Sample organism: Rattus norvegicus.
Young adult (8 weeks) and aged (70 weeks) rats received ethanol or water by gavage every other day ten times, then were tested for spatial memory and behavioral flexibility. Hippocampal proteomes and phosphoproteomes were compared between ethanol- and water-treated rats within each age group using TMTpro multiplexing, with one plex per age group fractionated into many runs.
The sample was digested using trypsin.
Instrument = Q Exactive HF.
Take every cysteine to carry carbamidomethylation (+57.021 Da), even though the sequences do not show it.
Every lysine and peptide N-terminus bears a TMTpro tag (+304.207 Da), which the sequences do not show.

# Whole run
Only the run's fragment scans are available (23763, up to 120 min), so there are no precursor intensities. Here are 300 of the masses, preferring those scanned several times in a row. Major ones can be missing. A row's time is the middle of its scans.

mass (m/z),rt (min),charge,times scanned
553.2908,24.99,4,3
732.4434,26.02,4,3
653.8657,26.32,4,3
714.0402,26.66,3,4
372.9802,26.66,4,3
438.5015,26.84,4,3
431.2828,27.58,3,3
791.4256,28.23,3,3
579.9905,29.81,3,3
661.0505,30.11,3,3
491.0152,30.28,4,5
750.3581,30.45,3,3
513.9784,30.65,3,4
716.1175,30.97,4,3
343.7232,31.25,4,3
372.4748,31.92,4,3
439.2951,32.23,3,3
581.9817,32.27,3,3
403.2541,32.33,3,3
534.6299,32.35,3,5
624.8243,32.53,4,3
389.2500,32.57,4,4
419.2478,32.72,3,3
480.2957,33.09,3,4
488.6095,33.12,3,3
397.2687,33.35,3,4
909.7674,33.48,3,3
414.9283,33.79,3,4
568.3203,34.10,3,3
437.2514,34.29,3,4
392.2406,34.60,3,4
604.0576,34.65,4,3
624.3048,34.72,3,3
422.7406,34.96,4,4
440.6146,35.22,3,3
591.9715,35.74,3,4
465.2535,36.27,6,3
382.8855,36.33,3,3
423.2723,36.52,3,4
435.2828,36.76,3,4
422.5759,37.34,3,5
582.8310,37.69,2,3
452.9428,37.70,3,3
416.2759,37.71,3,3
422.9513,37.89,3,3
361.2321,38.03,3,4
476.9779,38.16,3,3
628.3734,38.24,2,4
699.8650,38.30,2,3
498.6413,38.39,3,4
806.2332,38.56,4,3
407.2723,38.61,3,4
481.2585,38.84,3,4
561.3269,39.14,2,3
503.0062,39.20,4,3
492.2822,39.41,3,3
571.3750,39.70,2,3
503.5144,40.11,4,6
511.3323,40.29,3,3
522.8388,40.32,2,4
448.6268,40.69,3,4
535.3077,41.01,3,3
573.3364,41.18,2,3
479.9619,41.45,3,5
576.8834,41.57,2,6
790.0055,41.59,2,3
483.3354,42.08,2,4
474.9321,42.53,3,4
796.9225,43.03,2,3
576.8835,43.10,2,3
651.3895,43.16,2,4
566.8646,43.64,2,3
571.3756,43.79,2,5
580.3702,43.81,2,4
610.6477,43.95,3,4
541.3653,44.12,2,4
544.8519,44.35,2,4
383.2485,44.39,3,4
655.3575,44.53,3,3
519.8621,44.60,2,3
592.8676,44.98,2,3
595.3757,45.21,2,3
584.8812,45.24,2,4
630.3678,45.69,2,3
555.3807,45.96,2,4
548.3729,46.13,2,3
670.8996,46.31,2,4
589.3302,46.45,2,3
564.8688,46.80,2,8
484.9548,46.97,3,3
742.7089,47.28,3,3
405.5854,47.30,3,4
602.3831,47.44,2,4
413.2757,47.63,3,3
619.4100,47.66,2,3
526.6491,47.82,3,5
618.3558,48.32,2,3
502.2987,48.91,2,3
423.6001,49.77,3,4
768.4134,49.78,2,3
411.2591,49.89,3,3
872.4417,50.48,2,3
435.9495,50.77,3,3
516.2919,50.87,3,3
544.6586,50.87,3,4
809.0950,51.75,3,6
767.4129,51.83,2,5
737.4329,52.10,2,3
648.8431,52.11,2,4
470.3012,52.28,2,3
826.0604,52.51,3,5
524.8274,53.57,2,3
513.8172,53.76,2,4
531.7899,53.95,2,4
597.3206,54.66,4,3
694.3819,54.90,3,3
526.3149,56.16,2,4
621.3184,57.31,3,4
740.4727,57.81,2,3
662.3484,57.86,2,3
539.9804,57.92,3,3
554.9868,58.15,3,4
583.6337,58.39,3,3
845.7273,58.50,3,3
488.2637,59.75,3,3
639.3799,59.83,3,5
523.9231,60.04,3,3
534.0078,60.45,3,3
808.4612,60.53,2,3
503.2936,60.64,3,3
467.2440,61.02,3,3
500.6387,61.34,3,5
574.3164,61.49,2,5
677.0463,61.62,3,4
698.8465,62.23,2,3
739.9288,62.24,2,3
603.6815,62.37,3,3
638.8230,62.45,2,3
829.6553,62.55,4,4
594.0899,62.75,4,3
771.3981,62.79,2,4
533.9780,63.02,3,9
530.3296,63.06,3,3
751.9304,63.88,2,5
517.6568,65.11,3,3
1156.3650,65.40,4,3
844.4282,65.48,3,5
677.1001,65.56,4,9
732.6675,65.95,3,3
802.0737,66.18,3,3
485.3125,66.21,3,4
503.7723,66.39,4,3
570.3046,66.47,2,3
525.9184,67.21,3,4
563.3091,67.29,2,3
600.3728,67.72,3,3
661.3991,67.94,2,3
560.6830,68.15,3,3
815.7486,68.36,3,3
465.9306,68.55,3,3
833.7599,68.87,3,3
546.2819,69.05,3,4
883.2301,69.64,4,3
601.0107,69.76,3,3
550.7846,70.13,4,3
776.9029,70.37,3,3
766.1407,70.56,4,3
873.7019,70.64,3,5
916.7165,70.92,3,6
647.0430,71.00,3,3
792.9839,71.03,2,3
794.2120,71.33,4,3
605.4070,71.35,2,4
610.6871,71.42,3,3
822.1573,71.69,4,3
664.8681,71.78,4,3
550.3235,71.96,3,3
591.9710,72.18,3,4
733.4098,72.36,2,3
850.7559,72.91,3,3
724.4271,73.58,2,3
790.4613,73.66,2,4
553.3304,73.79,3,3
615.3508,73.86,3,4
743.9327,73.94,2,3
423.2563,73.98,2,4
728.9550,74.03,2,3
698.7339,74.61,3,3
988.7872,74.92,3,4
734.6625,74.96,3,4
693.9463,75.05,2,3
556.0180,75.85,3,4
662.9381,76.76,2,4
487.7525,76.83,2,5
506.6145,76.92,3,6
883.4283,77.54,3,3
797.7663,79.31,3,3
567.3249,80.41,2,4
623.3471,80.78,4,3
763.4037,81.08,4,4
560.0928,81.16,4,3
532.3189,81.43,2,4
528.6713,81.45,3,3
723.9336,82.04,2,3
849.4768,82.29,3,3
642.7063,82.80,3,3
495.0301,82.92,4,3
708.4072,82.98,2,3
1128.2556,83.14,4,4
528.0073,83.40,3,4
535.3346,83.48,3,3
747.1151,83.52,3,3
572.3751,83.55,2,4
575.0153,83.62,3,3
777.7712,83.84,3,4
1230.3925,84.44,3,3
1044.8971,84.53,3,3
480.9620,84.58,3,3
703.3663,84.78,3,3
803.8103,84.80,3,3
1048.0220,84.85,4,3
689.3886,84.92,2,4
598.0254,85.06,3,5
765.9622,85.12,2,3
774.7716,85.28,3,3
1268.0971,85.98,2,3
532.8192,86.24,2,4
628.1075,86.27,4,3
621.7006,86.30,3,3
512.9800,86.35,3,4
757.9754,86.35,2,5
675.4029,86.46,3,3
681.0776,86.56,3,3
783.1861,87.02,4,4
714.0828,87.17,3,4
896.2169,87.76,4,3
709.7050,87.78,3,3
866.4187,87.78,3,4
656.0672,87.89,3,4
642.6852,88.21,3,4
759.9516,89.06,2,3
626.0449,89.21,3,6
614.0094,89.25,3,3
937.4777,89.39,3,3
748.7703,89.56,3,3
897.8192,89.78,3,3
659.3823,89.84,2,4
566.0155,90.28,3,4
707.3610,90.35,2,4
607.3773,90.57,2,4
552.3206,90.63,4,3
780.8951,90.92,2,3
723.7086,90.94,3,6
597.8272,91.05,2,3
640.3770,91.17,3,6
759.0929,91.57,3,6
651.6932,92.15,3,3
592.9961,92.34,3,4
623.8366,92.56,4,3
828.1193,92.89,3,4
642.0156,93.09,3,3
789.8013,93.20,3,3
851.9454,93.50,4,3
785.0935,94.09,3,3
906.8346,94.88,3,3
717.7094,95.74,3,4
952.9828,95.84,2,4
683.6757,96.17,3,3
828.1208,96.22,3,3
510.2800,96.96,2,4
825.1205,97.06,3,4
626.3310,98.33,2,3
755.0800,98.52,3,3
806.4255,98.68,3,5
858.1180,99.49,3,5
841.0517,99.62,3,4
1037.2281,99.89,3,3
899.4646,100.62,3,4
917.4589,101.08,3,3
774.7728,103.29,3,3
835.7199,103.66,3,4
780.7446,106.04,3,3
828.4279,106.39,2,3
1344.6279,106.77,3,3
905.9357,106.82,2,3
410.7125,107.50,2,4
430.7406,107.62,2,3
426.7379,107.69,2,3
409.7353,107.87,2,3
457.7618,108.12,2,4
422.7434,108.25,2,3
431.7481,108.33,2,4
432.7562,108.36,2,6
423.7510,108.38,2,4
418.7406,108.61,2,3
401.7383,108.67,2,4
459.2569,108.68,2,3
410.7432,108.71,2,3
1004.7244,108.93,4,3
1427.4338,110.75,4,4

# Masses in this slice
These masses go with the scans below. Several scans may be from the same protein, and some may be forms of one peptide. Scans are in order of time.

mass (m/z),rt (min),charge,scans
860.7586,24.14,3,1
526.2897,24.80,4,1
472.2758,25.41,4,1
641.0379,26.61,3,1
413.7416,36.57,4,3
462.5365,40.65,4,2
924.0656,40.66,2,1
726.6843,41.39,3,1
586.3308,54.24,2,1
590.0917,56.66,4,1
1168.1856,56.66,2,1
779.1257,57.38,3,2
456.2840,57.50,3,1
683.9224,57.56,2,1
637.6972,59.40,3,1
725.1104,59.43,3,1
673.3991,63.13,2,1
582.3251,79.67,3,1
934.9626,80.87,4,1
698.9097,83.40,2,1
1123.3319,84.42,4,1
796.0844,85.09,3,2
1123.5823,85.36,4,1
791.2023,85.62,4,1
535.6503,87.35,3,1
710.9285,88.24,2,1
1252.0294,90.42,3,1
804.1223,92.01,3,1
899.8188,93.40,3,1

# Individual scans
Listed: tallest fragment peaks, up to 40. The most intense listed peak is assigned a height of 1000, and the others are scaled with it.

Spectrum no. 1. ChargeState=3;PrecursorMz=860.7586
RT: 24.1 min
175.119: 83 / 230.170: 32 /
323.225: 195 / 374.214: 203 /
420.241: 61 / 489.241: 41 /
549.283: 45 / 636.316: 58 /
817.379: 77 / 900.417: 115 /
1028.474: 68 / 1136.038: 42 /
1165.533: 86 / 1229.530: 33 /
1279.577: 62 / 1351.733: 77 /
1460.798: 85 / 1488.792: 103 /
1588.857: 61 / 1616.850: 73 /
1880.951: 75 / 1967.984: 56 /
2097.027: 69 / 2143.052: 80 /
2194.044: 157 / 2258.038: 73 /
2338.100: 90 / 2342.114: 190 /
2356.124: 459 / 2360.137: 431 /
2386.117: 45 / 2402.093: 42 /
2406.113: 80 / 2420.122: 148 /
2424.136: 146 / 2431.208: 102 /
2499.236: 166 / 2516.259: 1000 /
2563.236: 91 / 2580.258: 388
Peaks accounted for: no ion series assigned
Peptide call: none found

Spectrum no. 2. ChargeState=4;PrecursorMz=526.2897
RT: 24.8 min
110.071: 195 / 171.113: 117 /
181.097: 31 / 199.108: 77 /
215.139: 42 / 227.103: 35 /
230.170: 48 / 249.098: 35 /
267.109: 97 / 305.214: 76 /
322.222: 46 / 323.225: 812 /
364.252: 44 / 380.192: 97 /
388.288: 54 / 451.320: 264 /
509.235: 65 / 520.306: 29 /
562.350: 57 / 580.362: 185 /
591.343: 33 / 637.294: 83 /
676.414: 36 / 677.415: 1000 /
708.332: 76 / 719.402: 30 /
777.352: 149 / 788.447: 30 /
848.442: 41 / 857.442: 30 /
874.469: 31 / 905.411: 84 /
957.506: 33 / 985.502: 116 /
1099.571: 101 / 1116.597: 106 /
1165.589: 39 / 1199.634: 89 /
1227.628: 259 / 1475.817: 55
Peaks accounted for: 110.07 is imm(H); 171.11 is internal PT-28; 181.10 is internal PT-18; 199.11 is internal PT; 227.10 is internal PE; 249.10 is internal EH-18; 267.11 is internal EH; 305.21 is tag ion; 451.32 is y1; 562.35 is y2-18; 580.36 is y2; 677.42 is y3; 1099.57 is b7; 1199.63 is a8; 1227.63 is b8
Peptide call: LEHEQASQPTPEK
Confidence: 0.90
From: Dystrobrevin beta (Dtnb, P84060)

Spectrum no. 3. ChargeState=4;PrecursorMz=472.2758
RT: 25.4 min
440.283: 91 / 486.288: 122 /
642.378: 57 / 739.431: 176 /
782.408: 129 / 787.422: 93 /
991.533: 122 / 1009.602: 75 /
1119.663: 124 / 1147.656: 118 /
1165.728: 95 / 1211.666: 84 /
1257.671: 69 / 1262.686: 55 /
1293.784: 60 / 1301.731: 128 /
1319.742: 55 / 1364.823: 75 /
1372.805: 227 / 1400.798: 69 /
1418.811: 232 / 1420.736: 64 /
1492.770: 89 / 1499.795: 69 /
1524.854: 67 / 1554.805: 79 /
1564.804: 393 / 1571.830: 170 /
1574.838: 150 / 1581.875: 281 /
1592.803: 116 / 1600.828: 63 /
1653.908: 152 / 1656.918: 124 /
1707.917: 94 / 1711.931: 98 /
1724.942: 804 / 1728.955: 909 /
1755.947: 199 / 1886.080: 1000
Peaks accounted for: no ion series assigned
Peptide call: unknown

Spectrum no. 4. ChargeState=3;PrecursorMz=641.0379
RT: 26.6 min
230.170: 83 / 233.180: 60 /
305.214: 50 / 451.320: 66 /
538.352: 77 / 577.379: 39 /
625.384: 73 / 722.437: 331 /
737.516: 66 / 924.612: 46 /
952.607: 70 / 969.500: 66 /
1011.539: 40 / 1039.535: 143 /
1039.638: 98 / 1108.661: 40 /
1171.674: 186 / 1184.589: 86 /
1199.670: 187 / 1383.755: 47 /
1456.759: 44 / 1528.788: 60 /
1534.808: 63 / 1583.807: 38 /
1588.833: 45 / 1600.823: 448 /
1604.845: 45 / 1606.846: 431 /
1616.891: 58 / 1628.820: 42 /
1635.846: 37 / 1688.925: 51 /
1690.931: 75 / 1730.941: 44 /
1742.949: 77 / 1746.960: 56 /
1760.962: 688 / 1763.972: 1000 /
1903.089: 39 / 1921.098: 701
Peaks accounted for: 305.21 is tag ion; 451.32 is y1; 538.35 is y2; 625.38 is y3; 722.44 is y4; 737.52 is b1; 924.61 is a4; 952.61 is b4; 969.50 is y6; 1039.64 is b5; 1171.67 is a6; 1184.59 is y9; 1199.67 is b6; 1383.76 is b8; 1921.10 is p
Peptide call: KSGASCPSSK
Confidence: 0.99
From: ubiquitinyl hydrolase 1 (Usp32, A0ABK0LXJ2)

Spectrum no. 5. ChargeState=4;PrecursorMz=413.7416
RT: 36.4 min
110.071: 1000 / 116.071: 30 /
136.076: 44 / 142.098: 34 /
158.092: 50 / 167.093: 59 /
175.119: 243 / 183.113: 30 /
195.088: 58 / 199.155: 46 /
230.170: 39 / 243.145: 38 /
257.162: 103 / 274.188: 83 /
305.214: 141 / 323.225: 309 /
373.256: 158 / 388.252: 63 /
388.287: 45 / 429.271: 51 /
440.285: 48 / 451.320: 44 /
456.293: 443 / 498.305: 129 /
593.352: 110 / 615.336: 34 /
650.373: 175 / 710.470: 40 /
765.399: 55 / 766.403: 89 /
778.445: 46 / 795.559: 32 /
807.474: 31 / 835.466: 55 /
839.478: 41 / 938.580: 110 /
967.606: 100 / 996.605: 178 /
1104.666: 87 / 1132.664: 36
Peaks accounted for: no ion series assigned
Peptide call: no reliable match

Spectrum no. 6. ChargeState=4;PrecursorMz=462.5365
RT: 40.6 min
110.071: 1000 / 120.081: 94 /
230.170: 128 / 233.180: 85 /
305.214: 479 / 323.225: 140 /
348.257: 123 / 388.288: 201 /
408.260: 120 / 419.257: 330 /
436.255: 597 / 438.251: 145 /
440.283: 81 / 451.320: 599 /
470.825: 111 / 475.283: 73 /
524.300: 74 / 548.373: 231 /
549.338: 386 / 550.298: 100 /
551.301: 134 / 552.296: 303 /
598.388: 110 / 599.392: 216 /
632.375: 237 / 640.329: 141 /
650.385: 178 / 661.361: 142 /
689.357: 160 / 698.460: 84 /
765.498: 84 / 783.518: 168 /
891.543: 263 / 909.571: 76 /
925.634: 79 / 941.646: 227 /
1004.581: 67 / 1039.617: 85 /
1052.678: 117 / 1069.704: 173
Peaks accounted for: 305.21 is tag ion; 408.26 is a1; 436.26 is b1; 451.32 is y1; 470.83 is y3^2; 549.34 is b2; 632.38 is b3-18; 650.39 is b3
Peptide call: MLTEQGKK
Confidence: 0.98
From: proton-translocating NAD(P)(+) transhydrogenase (Nnt, A0A8I6A0P0)

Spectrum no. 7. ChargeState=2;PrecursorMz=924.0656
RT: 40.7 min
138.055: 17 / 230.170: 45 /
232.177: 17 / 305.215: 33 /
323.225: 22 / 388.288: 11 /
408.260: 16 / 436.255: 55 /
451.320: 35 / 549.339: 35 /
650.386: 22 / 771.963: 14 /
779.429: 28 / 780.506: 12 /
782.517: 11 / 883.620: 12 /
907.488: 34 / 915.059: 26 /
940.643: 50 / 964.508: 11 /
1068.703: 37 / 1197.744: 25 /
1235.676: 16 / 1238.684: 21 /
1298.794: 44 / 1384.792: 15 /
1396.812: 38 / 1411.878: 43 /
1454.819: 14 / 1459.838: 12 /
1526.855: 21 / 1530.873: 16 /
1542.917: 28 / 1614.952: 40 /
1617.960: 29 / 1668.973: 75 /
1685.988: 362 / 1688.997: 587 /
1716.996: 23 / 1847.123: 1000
Same neutral mass as scan 6, in a different charge state and at about the same time. Shared peaks include that scan's b1, b2, b3 and y1.
Peaks accounted for: 305.22 is tag ion; 408.26 is a1; 436.26 is b1; 451.32 is y1; 549.34 is b2; 650.39 is b3; 779.43 is b4; 883.62 is y2; 907.49 is b5; 915.06 is p-18^2; 940.64 is y3; 964.51 is b6; 1068.70 is y4; 1197.74 is y5; 1298.79 is y6; 1396.81 is b7; 1411.88 is y7; 1847.12 is p
Peptide call: MLTEQGKK
Confidence: 0.99
From: proton-translocating NAD(P)(+) transhydrogenase (Nnt, A0A8I6A0P0)

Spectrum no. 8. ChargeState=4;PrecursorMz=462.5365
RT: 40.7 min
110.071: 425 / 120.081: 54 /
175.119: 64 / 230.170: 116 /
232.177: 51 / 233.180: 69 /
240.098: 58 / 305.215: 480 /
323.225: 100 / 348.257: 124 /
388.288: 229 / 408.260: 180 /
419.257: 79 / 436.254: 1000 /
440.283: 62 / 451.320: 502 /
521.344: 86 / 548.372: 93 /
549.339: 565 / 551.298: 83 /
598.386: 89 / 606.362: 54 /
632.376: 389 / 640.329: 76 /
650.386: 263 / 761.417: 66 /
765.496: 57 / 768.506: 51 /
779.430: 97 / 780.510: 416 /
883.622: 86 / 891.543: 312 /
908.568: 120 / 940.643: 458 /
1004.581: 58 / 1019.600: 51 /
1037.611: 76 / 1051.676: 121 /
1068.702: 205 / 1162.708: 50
The same precursor as scan 6 and at about the same time. Recurring here: scan 6's b1, b2, b3 and y1.
Peaks accounted for: 305.22 is tag ion; 408.26 is a1; 436.25 is b1; 451.32 is y1; 521.34 is a2; 549.34 is b2; 632.38 is b3-18; 650.39 is b3; 761.42 is b4-18; 779.43 is b4; 883.62 is y2; 940.64 is y3; 1051.68 is y4-17; 1068.70 is y4
Peptide call: MLTEQGKK
Confidence: 0.99
From: proton-translocating NAD(P)(+) transhydrogenase (Nnt, A0A8I6A0P0)

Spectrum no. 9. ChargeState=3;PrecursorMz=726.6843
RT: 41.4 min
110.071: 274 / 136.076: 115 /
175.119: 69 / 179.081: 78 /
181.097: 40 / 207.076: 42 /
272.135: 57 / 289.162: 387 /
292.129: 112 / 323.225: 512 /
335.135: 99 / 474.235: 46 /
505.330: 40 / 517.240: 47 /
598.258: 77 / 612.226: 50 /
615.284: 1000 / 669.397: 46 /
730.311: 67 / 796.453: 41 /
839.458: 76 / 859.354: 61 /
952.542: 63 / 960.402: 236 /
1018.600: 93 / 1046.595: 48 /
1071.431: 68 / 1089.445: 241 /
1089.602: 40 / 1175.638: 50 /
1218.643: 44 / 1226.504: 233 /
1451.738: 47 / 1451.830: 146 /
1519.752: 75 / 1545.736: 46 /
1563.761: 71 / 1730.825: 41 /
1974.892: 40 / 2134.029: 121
Peaks accounted for: no ion series assigned
Peptide call: not identified

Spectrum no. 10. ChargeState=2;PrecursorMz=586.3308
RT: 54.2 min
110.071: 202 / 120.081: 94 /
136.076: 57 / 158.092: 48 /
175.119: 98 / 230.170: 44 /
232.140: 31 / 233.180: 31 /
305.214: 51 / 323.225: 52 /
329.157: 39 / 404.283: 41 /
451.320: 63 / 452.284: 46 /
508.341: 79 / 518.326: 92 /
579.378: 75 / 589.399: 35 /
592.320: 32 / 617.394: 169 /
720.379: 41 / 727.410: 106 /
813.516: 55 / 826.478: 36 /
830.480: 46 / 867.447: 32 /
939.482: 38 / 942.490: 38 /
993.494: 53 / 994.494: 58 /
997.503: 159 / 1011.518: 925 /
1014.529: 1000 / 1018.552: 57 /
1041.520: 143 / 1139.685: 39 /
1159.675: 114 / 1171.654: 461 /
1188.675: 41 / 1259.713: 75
Peaks accounted for: 120.08 is imm(F); 158.09 is y1-17; 175.12 is y1; 232.14 is y2; 305.21 is tag ion; 329.16 is y3-17; 452.28 is b1; 592.32 is y5; 720.38 is y6; 727.41 is b3; 826.48 is b4; 1171.65 is p
Peptide call: FQFVNGR
Confidence: 0.90
From: ubiquitinyl hydrolase 1 (Usp32, A0ABK0LXJ2)
Probably mixed in: VNVPVIGGHAGK [z=3] - 451.32 is y1; 508.34 is y2; 518.33 is b2; 579.38 is y3; 617.39 is b3; 813.52 is b5; 830.48 is y6; 1139.69 is y9

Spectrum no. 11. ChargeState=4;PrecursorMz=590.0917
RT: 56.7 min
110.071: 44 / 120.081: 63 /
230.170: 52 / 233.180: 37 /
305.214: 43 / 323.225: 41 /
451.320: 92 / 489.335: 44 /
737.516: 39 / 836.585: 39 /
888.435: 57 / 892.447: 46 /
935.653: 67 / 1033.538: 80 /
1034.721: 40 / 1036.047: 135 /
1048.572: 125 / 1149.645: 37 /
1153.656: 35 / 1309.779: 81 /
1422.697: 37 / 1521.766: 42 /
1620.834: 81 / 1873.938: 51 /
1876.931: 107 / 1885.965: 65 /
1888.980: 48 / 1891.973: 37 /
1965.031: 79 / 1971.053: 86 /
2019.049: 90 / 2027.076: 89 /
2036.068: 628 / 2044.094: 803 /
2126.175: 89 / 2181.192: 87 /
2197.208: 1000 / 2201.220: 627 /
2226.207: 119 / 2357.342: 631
Peaks accounted for: no ion series assigned
Peptide call: unassigned

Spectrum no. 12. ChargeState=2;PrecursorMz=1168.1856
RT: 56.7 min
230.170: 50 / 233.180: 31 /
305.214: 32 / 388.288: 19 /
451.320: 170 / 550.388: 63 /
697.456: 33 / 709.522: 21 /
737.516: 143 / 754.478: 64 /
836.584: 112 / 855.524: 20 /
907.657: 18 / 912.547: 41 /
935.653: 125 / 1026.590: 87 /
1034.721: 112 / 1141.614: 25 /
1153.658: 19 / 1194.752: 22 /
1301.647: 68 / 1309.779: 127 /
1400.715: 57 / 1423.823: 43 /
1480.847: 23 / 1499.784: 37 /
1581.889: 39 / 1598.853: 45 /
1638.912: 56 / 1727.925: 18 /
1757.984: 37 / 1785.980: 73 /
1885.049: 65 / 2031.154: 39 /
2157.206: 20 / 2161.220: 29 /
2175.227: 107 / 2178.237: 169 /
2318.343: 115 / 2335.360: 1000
Peaks accounted for: 305.21 is tag ion; 451.32 is y1; 550.39 is y2; 697.46 is y3; 709.52 is a1; 737.52 is b1; 754.48 is y4; 836.58 is b2; 855.52 is y5; 907.66 is a3; 912.55 is y6; 935.65 is b3; 1026.59 is y7; 1034.72 is b4; 1141.61 is y8; 1194.75 is b5; 1301.65 is y9; 1309.78 is b6; 1400.72 is y10; 1423.82 is b7; 1480.85 is b8; 1499.78 is y11; 1581.89 is b9; 1598.85 is y12; 1638.91 is b10; 1757.98 is a11; 1785.98 is b11; 1885.05 is b12; 2335.36 is p
Peptide call: KVVVCDNGTGFVK
Confidence: 0.99
From: Actin-related protein 2 (Actr2, Q5M7U6)

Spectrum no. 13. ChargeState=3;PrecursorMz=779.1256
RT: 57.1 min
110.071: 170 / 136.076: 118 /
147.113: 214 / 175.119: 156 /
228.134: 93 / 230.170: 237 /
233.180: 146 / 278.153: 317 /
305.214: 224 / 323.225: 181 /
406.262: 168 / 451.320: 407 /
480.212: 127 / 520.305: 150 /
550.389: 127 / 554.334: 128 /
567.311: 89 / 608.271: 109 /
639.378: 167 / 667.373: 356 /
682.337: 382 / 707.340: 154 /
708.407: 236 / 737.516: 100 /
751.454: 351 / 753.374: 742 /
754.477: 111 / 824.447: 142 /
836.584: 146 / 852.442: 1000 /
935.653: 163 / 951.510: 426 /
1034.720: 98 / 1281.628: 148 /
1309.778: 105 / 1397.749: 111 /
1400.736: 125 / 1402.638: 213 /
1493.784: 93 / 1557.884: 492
Same neutral mass as scan 12, in a different charge state and at about the same time. The peaks in common include that scan's b1, b2, b3, b4, b6, y1, y2 and y4.
Peaks accounted for: 305.21 is tag ion; 451.32 is y1; 550.39 is y2; 737.52 is b1; 754.48 is y4; 836.58 is b2; 935.65 is b3; 1034.72 is b4; 1309.78 is b6
Peptide call: KVVVCDNGTGFVK
Confidence: 0.99
From: Actin-related protein 2 (Actr2, Q5M7U6)

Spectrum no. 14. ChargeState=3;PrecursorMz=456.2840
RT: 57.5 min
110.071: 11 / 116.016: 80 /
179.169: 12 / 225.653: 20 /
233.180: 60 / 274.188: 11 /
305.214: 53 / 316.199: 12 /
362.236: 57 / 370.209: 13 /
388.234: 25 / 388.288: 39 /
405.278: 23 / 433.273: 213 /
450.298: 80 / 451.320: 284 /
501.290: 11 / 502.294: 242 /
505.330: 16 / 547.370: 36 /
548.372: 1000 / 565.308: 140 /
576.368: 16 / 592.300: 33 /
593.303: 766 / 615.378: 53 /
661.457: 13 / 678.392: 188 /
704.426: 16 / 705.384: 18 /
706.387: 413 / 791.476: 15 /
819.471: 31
Peaks accounted for: 305.21 is tag ion; 362.24 is b1; 405.28 is a2; 433.27 is b2; 451.32 is y1; 548.37 is y2; 565.31 is a3; 593.30 is b3; 661.46 is y3; 678.39 is a4; 706.39 is b4; 791.48 is a5; 819.47 is b5
Peptide call: GACLLPK
Confidence: 0.99
From: Albumin (ALB, P02769, Bos taurus), a common contaminant

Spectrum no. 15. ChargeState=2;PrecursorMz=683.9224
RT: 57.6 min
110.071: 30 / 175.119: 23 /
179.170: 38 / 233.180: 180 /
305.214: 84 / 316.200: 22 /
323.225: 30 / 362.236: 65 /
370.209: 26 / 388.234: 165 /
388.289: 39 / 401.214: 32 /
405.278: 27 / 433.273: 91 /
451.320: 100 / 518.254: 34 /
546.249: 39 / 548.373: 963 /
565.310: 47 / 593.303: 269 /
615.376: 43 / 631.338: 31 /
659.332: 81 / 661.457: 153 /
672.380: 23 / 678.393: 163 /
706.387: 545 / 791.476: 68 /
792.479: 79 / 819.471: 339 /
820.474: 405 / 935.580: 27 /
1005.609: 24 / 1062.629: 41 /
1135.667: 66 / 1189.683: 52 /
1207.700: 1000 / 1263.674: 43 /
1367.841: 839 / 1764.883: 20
The same neutral mass as scan 14, at another charge and at about the same time. Shared peaks include that scan's b1, b2, b3, b4, b5, y1, y2 and y3.
Peaks accounted for: 305.21 is tag ion; 362.24 is b1; 405.28 is a2; 433.27 is b2; 451.32 is y1; 548.37 is y2; 565.31 is a3; 593.30 is b3; 661.46 is y3; 678.39 is a4; 706.39 is b4; 791.48 is a5; 819.47 is b5; 1005.61 is y6
Peptide call: GACLLPK
Confidence: 0.99
From: Albumin (ALB, P02769, Bos taurus), a common contaminant

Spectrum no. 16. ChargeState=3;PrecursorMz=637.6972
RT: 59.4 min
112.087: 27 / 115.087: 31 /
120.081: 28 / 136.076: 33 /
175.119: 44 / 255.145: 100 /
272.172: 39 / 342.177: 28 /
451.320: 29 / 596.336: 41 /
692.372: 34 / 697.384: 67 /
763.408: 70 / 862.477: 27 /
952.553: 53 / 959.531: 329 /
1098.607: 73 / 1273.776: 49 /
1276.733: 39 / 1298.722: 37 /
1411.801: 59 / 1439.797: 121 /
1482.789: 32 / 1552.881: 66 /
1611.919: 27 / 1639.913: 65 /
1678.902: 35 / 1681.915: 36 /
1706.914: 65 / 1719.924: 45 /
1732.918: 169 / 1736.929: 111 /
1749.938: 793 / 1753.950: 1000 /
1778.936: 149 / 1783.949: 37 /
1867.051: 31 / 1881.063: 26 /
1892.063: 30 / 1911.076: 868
Peaks accounted for: 112.09 is imm(R-17); 120.08 is imm(F); 136.08 is imm(Y); 175.12 is y1; 255.15 is y2-17; 272.17 is y2; 342.18 is y3-17; 596.34 is b3; 692.37 is y6; 697.38 is b4; 763.41 is y7; 862.48 is y8; 952.55 is b6; 959.53 is y9; 1098.61 is y10-17; 1276.73 is b10; 1298.72 is y12-17; 1411.80 is a11; 1439.80 is b11; 1552.88 is b12; 1611.92 is a13; 1639.91 is b13; 1719.92 is b14-17; 1911.08 is p
Peptide call: SGFTVRPVAGYLSPR
Confidence: 0.99
From: Tryptophan 5-hydroxylase 2 (Tph2, Q8CGU9)

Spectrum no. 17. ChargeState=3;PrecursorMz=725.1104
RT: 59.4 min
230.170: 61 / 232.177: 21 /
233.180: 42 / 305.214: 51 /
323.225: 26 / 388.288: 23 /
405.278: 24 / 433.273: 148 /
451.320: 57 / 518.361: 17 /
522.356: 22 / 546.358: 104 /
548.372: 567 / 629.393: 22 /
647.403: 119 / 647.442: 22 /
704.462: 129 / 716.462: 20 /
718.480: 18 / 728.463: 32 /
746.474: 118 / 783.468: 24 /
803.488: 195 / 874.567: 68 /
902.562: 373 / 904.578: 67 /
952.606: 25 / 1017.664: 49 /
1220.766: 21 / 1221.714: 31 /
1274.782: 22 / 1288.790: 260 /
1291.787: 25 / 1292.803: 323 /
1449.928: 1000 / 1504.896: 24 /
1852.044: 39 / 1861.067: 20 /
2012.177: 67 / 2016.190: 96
Peaks accounted for: 305.21 is tag ion; 451.32 is y1; 522.36 is y2; 783.47 is y4; 952.61 is b4; 1221.71 is y8; 1291.79 is b7; 1504.90 is b9
Peptide call: GTGKPLEVNFAK
Confidence: 0.90
From: Laminin subunit alpha 2 (Lama2, A0A8I5ZPP7)

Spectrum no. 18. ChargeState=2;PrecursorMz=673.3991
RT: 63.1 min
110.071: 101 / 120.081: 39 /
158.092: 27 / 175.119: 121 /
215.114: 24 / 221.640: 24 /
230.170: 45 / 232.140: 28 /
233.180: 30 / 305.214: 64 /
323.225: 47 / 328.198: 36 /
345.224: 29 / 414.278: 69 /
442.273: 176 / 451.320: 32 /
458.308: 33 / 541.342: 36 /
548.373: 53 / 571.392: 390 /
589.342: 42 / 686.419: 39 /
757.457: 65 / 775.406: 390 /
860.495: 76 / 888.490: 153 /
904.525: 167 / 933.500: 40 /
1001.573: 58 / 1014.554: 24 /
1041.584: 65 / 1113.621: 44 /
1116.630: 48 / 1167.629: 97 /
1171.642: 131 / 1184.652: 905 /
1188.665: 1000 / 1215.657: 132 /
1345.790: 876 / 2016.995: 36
Peaks accounted for: 110.07 is imm(H); 120.08 is imm(F); 158.09 is y1-17; 175.12 is y1; 215.11 is y2-17; 232.14 is y2; 305.21 is tag ion; 328.20 is y3-17; 345.22 is y3; 414.28 is a1; 442.27 is b1; 458.31 is y4; 571.39 is y5; 589.34 is b2; 686.42 is y6; 757.46 is y7; 775.41 is b4; 860.50 is a5; 888.49 is b5; 904.53 is y8; 1001.57 is b6; 1345.79 is p
Peptide call: HFADIILGR
Confidence: 0.99
From: ADP-ribosyl cyclase/cyclic ADP-ribose hydrolase 1 (Cd38, Q64244)

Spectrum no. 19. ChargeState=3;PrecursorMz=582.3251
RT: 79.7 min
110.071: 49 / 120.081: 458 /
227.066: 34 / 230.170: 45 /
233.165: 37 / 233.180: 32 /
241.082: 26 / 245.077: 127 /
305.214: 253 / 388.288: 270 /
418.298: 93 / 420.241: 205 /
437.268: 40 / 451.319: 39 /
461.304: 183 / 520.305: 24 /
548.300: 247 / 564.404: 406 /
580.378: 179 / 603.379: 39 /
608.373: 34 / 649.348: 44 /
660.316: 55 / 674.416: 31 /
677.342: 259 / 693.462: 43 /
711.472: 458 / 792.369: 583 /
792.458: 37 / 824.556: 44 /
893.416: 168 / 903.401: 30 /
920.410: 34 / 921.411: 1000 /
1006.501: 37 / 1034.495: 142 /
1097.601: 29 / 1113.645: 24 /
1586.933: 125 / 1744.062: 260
Peaks accounted for: 120.08 is imm(F); 227.07 is internal ED-18; 245.08 is internal ED; 305.21 is tag ion; 420.24 is b1; 520.31 is a2; 548.30 is b2; 564.40 is y2; 580.38 is internal FK; 649.35 is a3; 660.32 is b3-17; 677.34 is b3; 693.46 is y3-18; 711.47 is y3; 792.37 is b4; 824.56 is y4; 893.42 is a5; 903.40 is b5-18; 921.41 is b5; 1006.50 is a6; 1034.50 is b6
Peptide call: DQEDEIFKL
Confidence: 0.99
From: LysM and putative peptidoglycan-binding domain-containing protein 1 (Lysmd1, Q5HZA4)

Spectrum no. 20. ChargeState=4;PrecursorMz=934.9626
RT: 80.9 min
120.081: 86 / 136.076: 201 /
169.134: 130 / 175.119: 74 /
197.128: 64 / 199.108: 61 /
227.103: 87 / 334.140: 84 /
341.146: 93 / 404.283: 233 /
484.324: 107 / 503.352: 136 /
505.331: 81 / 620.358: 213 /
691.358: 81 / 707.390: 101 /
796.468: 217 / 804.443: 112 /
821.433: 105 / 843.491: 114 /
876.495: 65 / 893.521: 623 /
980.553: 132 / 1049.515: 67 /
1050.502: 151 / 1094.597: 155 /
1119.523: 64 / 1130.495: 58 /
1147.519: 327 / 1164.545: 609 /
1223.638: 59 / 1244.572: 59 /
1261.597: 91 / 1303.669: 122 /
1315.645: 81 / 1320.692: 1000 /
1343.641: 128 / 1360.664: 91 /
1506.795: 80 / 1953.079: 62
Peaks accounted for: 120.08 is imm(F); 136.08 is imm(Y); 169.13 is internal PV-28; 175.12 is y1; 197.13 is internal PV; 199.11 is internal TP; 227.10 is internal PE; 334.14 is internal FGE; 341.15 is internal PEN; 404.28 is b1; 484.32 is y4; 505.33 is b2; 620.36 is b3; 707.39 is b4; 796.47 is y7; 821.43 is b5; 876.50 is y8-17; 893.52 is y8; 980.55 is y9; 1050.50 is b7; 1094.60 is y10; 1147.52 is b8-17; 1164.55 is b8; 1223.64 is y11; 1244.57 is b9-17; 1261.60 is b9; 1303.67 is y12-17; 1320.69 is y12; 1343.64 is b10-17; 1360.66 is b10; 1506.80 is y14
Peptide call: VTDSNDNNPVFGESTYSVSVPENSPPNTPVIR
Confidence: 0.99
From: Protocadherin-19 (Pcdh19, A0A0G2K8I5)

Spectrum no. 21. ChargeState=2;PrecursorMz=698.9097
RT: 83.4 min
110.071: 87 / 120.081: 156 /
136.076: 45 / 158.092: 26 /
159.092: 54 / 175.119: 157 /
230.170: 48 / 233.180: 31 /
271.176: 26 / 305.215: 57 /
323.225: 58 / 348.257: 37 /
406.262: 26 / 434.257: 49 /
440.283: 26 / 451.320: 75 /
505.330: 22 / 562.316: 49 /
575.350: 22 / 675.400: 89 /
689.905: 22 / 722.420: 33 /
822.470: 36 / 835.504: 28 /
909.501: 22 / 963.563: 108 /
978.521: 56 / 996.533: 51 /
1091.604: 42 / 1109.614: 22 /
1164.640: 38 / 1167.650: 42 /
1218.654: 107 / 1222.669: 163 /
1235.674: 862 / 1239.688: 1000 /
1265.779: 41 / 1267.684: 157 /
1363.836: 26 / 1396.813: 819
Peaks accounted for: 120.08 is imm(F); 158.09 is y1-17; 175.12 is y1; 271.18 is y2-17; 305.22 is tag ion; 406.26 is a1; 434.26 is b1; 562.32 is b2; 575.35 is y5; 675.40 is b3; 689.91 is p-18^2; 722.42 is y6; 822.47 is b4; 835.50 is y7; 909.50 is b5; 963.56 is y8; 978.52 is b6-18; 996.53 is b6; 1091.60 is b7-18; 1109.61 is b7; 1396.81 is p
Peptide call: EQLFSSLLR
Confidence: 0.99
From: Antigen peptide transporter 2 (Tap2, P36372)

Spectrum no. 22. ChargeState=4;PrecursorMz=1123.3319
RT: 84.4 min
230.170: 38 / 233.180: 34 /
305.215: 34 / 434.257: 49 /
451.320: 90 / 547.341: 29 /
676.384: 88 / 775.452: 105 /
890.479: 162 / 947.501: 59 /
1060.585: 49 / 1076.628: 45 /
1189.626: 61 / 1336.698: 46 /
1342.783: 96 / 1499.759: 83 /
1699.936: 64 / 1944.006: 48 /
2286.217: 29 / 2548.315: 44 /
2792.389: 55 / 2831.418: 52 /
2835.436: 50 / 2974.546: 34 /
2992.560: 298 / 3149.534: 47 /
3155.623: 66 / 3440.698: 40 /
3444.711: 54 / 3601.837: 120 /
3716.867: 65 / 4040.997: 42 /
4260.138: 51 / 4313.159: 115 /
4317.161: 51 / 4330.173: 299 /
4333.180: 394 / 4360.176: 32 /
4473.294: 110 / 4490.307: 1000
Peaks accounted for: 305.22 is tag ion; 434.26 is b1; 451.32 is y1; 547.34 is b2; 676.38 is b3; 775.45 is b4; 1342.78 is y6; 1699.94 is y9; 1944.01 is y11; 2974.55 is y17-18; 2992.56 is y17; 3155.62 is y18; 3601.84 is y22; 4490.31 is p
Peptide call: ELEVNGIEFYPQKEFDEDLEDKTENDK
Confidence: 0.90
From: Neuronal-specific septin-3 (Septin3, Q9WU34)

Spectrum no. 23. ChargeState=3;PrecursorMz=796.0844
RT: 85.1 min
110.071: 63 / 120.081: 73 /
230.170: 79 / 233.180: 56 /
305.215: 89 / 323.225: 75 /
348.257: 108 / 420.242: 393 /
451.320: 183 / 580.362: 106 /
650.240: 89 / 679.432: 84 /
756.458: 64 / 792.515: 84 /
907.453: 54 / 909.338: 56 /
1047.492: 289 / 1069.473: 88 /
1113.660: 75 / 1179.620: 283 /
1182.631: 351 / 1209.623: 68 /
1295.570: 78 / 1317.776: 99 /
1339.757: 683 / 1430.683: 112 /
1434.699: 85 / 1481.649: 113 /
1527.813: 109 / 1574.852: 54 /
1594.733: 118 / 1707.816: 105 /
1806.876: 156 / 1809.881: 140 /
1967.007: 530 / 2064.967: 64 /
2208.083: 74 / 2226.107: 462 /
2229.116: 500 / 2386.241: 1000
Peaks accounted for: 305.22 is tag ion; 420.24 is b1; 451.32 is y1; 580.36 is y2; 679.43 is y3; 792.52 is y4; 1047.49 is b7; 1295.57 is b9; 1339.76 is y8; 1481.65 is b10; 1594.73 is b11; 1707.82 is b12; 1806.88 is b13; 1967.01 is y14; 2386.24 is p
Peptide call: DPTANEDPEWILVEK with a sodium ion in place of a proton (+21.982 Da) (unlocalised)
Confidence: 0.90
From: Reticulocalbin-2 (Rcn2, Q62703)

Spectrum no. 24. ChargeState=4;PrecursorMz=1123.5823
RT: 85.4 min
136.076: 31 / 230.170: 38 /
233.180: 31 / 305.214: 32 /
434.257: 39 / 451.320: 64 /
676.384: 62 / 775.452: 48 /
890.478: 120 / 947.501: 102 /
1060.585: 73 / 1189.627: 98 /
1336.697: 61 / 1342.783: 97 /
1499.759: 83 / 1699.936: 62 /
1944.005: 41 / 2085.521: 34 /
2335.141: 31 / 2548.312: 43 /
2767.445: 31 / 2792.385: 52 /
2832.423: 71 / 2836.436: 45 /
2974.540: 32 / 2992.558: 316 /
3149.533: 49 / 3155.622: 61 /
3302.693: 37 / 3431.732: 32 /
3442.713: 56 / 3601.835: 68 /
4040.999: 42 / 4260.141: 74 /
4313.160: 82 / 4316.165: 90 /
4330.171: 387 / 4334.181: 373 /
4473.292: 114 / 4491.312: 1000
Against scan 22, this peptide measures about 1.00 Da heavier. Recurring here: scan 22's b4, y1, y6, y9, y11, y17, y18 and y22.
Peaks accounted for: 136.08 is imm(Y); 305.21 is tag ion; 434.26 is b1; 451.32 is y1; 676.38 is b3; 775.45 is b4; 890.48 is b5; 947.50 is b6; 1060.59 is b7; 1189.63 is b8; 1336.70 is b9; 1342.78 is y6; 1499.76 is b10; 1699.94 is y9; 1944.01 is y11; 2335.14 is y14; 2548.31 is b16; 2767.45 is y15; 2792.39 is b18; 2974.54 is y17-18; 2992.56 is y17; 3149.53 is b21; 3155.62 is y18; 3302.69 is y19; 3431.73 is y20; 3601.84 is y22; 4041.00 is b26; 4491.31 is p
Peptide call: ELEVN(+0.98)GIEFYPQKEFDEDLEDKTENDK
Confidence: 0.99
From: Neuronal-specific septin-3 (Septin3, Q9WU34)

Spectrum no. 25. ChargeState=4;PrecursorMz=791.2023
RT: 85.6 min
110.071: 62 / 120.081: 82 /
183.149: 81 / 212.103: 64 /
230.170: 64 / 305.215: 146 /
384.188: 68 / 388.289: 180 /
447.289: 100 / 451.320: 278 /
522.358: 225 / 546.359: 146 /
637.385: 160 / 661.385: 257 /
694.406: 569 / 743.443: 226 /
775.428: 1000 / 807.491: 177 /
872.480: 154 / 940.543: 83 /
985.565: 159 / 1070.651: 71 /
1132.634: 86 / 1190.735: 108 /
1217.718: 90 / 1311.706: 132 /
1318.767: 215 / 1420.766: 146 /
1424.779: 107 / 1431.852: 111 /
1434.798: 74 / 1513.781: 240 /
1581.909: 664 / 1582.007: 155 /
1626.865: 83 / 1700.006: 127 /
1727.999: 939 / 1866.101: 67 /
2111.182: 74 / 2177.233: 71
Peaks accounted for: 120.08 is imm(F); 212.10 is internal NP; 305.22 is tag ion; 384.19 is internal PNTA; 447.29 is b2; 451.32 is y1; 522.36 is y2; 546.36 is b3; 637.39 is y3; 661.39 is b4; 694.41 is y4; 743.44 is internal FYK; 775.43 is b5; 807.49 is y5; 872.48 is b6; 985.57 is b7; 1132.63 is b8; 1311.71 is b19-18^2; 1434.80 is y11; 1700.01 is a10; 1728.00 is b10; 2111.18 is b14; 2177.23 is y14
Peptide call: AAVDNPIFYKPNTAMLLGDAK
Confidence: 0.99
From: proton-translocating NAD(P)(+) transhydrogenase (Nnt, A0A8I6A0P0)

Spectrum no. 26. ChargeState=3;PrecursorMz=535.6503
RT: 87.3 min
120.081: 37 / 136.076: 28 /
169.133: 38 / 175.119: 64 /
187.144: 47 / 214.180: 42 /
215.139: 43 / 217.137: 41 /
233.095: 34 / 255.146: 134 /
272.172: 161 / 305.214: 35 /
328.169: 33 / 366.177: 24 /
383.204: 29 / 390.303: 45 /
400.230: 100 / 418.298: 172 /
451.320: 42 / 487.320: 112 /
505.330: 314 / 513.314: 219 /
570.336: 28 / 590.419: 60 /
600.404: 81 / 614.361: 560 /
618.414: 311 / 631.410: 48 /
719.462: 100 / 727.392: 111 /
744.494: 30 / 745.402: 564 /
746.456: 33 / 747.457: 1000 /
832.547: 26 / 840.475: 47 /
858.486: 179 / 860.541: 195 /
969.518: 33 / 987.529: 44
Peaks accounted for: 175.12 is y1; 187.14 is internal TL-28; 215.14 is internal TL; 233.10 is internal MT; 255.15 is y2-17; 272.17 is y2; 305.21 is tag ion; 383.20 is y3-17; 390.30 is a1; 400.23 is y3; 418.30 is b1; 487.32 is b2-18; 505.33 is b2; 513.31 is y4; 590.42 is a3; 600.40 is b3-18; 614.36 is y5; 618.41 is b3; 719.46 is a4; 727.39 is y6-18; 745.40 is y6; 747.46 is b4; 832.55 is a5; 840.48 is y7-18; 858.49 is y7; 860.54 is b5; 969.52 is y8-18; 987.53 is y8
Peptide call: ISLEIMTLQPR
Confidence: 0.99
From: Flotillin-2 (Flot2, Q9Z2S9)

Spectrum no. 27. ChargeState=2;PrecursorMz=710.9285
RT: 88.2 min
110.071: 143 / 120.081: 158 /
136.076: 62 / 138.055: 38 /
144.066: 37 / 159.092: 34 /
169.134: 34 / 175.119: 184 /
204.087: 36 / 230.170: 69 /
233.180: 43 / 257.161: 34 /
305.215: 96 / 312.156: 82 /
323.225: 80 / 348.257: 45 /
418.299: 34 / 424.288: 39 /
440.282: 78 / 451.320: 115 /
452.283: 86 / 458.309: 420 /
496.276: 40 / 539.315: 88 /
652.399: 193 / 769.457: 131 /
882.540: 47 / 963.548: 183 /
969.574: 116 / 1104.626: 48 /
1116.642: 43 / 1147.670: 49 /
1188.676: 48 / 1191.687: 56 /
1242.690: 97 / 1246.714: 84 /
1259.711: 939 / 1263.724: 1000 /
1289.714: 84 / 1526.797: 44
Peaks accounted for: 120.08 is imm(F); 175.12 is y1; 257.16 is y2-17; 305.22 is tag ion; 312.16 is internal PVD; 424.29 is a1; 452.28 is b1; 458.31 is y4; 496.28 is internal PVDLA; 539.32 is b2; 652.40 is b3; 769.46 is y7; 882.54 is y8; 963.55 is b6; 969.57 is y9; 1147.67 is b8
Peptide call: FSLPVDLAVR
Confidence: 0.99
From: RUN domain containing 1 (Rundc1, F1LVT5)

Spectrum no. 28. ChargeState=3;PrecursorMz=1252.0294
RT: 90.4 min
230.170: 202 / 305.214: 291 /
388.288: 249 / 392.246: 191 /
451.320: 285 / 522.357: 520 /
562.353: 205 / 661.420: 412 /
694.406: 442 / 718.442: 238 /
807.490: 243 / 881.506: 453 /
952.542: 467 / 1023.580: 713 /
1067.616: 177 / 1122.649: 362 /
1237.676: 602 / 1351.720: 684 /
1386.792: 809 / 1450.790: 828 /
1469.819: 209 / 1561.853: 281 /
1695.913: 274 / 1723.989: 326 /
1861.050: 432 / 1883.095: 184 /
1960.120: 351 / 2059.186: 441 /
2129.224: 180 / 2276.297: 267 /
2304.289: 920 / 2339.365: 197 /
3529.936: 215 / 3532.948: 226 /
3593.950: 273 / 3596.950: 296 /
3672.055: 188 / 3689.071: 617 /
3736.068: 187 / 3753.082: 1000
Against scan 25, this peptide measures about 592.29 Da heavier. Recurring here: scan 25's y1, y2, y4 and y5.
Peaks accounted for: 305.21 is tag ion; 392.25 is b1; 451.32 is y1; 522.36 is y2; 562.35 is b3; 661.42 is b4; 694.41 is y4; 718.44 is b5; 807.49 is y5; 881.51 is b6; 952.54 is b7; 1023.58 is b8; 1067.62 is y7; 1122.65 is b9; 1237.68 is b10; 1351.72 is b11; 1386.79 is y11-64; 1450.79 is y11; 1561.85 is b13; 1883.10 is y12; 2129.22 is y14-64; 2276.30 is a16; 2304.29 is b16; 2339.37 is y16-64
Peptide call: SLGVGYAAVDNPIFYKPNTAM(+15.99)LLGDAK
Confidence: 0.99
From: proton-translocating NAD(P)(+) transhydrogenase (Nnt, A0A8I6A0P0)

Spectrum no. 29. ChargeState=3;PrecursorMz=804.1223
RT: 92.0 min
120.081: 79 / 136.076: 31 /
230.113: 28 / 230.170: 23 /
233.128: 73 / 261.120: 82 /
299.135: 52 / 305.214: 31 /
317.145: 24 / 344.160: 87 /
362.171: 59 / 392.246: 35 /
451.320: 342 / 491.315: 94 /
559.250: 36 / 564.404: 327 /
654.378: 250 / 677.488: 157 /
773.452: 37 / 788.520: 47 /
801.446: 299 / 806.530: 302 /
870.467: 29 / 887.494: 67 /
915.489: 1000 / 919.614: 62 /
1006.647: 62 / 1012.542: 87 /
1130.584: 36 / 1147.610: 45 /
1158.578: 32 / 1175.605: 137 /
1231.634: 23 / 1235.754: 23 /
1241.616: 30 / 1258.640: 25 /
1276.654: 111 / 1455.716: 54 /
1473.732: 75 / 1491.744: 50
Peaks accounted for: 120.08 is imm(F); 136.08 is imm(Y); 230.11 is internal TQ; 299.14 is internal TQS-18; 305.21 is tag ion; 317.15 is internal TQS; 344.16 is internal PYT-18; 362.17 is internal PYT; 392.25 is b1; 451.32 is y1; 491.32 is b2; 564.40 is y2; 654.38 is b3; 677.49 is y3; 773.45 is a4; 788.52 is y4-18; 801.45 is b4; 806.53 is y4; 887.49 is a5; 915.49 is b5; 919.61 is y5; 1006.65 is y6; 1012.54 is b6; 1147.61 is a7; 1158.58 is b7-17; 1175.61 is b7; 1235.75 is y8; 1258.64 is b8-18; 1276.65 is b8; 1473.73 is b10-18; 1491.74 is b10
Peptide call: SVYFNPYTQSIEILK
Confidence: 0.99
From: Tryptophan 5-hydroxylase 2 (Tph2, Q8CGU9)

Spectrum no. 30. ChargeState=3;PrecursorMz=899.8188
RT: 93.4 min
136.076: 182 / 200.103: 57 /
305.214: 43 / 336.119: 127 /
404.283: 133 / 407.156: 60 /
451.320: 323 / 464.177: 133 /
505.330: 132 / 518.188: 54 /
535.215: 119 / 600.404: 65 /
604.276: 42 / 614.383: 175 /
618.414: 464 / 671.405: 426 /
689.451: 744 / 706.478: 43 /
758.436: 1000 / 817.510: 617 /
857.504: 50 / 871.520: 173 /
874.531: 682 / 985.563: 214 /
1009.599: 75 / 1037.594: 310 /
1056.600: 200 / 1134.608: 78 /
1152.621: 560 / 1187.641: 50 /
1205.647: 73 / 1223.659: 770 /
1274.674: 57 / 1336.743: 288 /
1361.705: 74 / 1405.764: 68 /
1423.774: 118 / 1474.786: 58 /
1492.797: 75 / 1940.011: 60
Peaks accounted for: 136.08 is imm(Y); 200.10 is internal AQ; 305.21 is tag ion; 336.12 is internal GYD; 404.28 is b1; 407.16 is internal GYDA; 451.32 is y1; 464.18 is internal QGYD; 505.33 is b2; 600.40 is b3-18; 614.38 is y2; 618.41 is b3; 671.41 is y3; 689.45 is b4; 758.44 is y4; 817.51 is b5; 857.50 is b6-17; 871.52 is y5; 874.53 is b6; 985.56 is y6; 1009.60 is a7; 1037.59 is b7; 1056.60 is y7; 1134.61 is b8-18; 1152.62 is b8; 1187.64 is y8; 1205.65 is b9-18; 1223.66 is b9; 1274.67 is y9; 1336.74 is b10; 1361.71 is y10; 1405.76 is b11-18; 1423.77 is b11; 1474.79 is y11; 1492.80 is b12-18; 1940.01 is b16
Peptide call: VTIAQGYDALSSMANISGYK
Confidence: 0.99
From: proton-translocating NAD(P)(+) transhydrogenase (Nnt, A0A8I6A0P0)

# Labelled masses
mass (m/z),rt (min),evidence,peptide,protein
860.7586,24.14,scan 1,unassigned,-
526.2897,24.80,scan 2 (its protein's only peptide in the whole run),LEHEQASQPTPEK,Dtnb (rests on one peptide)
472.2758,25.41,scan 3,unassigned,-
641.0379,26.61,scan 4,KSGASCPSSK,Usp32
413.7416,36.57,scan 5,unassigned,-
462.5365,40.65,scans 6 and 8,MLTEQGKK,Nnt
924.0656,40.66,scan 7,MLTEQGKK,Nnt
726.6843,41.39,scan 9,unassigned,-
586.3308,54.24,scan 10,FQFVNGR,Usp32
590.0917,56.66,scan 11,unassigned,-
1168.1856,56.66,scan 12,KVVVCDNGTGFVK,Actr2
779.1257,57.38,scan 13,KVVVCDNGTGFVK,Actr2
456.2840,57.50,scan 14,GACLLPK,"ALB of Bos taurus, a contaminant"
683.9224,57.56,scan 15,GACLLPK,"ALB of Bos taurus, a contaminant"
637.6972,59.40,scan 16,SGFTVRPVAGYLSPR,Tph2
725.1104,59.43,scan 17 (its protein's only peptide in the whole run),GTGKPLEVNFAK,Lama2 (rests on one peptide)
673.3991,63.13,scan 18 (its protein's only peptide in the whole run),HFADIILGR,Cd38 (rests on one peptide)
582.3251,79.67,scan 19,DQEDEIFKL,Lysmd1
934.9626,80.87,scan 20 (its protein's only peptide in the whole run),VTDSNDNNPVFGESTYSVSVPENSPPNTPVIR,Pcdh19 (rests on one peptide)
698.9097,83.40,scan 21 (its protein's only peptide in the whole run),EQLFSSLLR,Tap2 (rests on one peptide)
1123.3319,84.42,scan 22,ELEVNGIEFYPQKEFDEDLEDKTENDK,Septin3
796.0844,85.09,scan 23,DPTANEDPEWILVEK + a sodium ion in place of a proton (+21.982 Da) (site open),Rcn2
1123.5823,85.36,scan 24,ELEVN(+0.98)GIEFYPQKEFDEDLEDKTENDK,Septin3
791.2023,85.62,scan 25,AAVDNPIFYKPNTAMLLGDAK,Nnt
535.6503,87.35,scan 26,ISLEIMTLQPR,Flot2
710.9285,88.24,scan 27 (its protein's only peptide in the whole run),FSLPVDLAVR,Rundc1 (rests on one peptide)
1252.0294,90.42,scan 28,SLGVGYAAVDNPIFYKPNTAM(+15.99)LLGDAK,Nnt
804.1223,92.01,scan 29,SVYFNPYTQSIEILK,Tph2
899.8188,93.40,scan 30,VTIAQGYDALSSMANISGYK,Nnt

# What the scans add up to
- Scans 4 and 10: 2 peptides of ubiquitinyl hydrolase 1 (Usp32, A0ABK0LXJ2). These scans cover residues 1356-1362 and 1453-1462 of its 1675 residues.
- Scans 6, 7, 8, 25, 28 and 30: 4 peptides of proton-translocating NAD(P)(+) transhydrogenase (Nnt, A0A8I6A0P0). These scans cover residues 238-257, 1005-1012 and 1099-1125 of its 1141 residues.
- Scans 16 and 29: 2 peptides of Tryptophan 5-hydroxylase 2 (Tph2, Q8CGU9). These scans cover residues 266-280 and 439-453 of its 485 residues.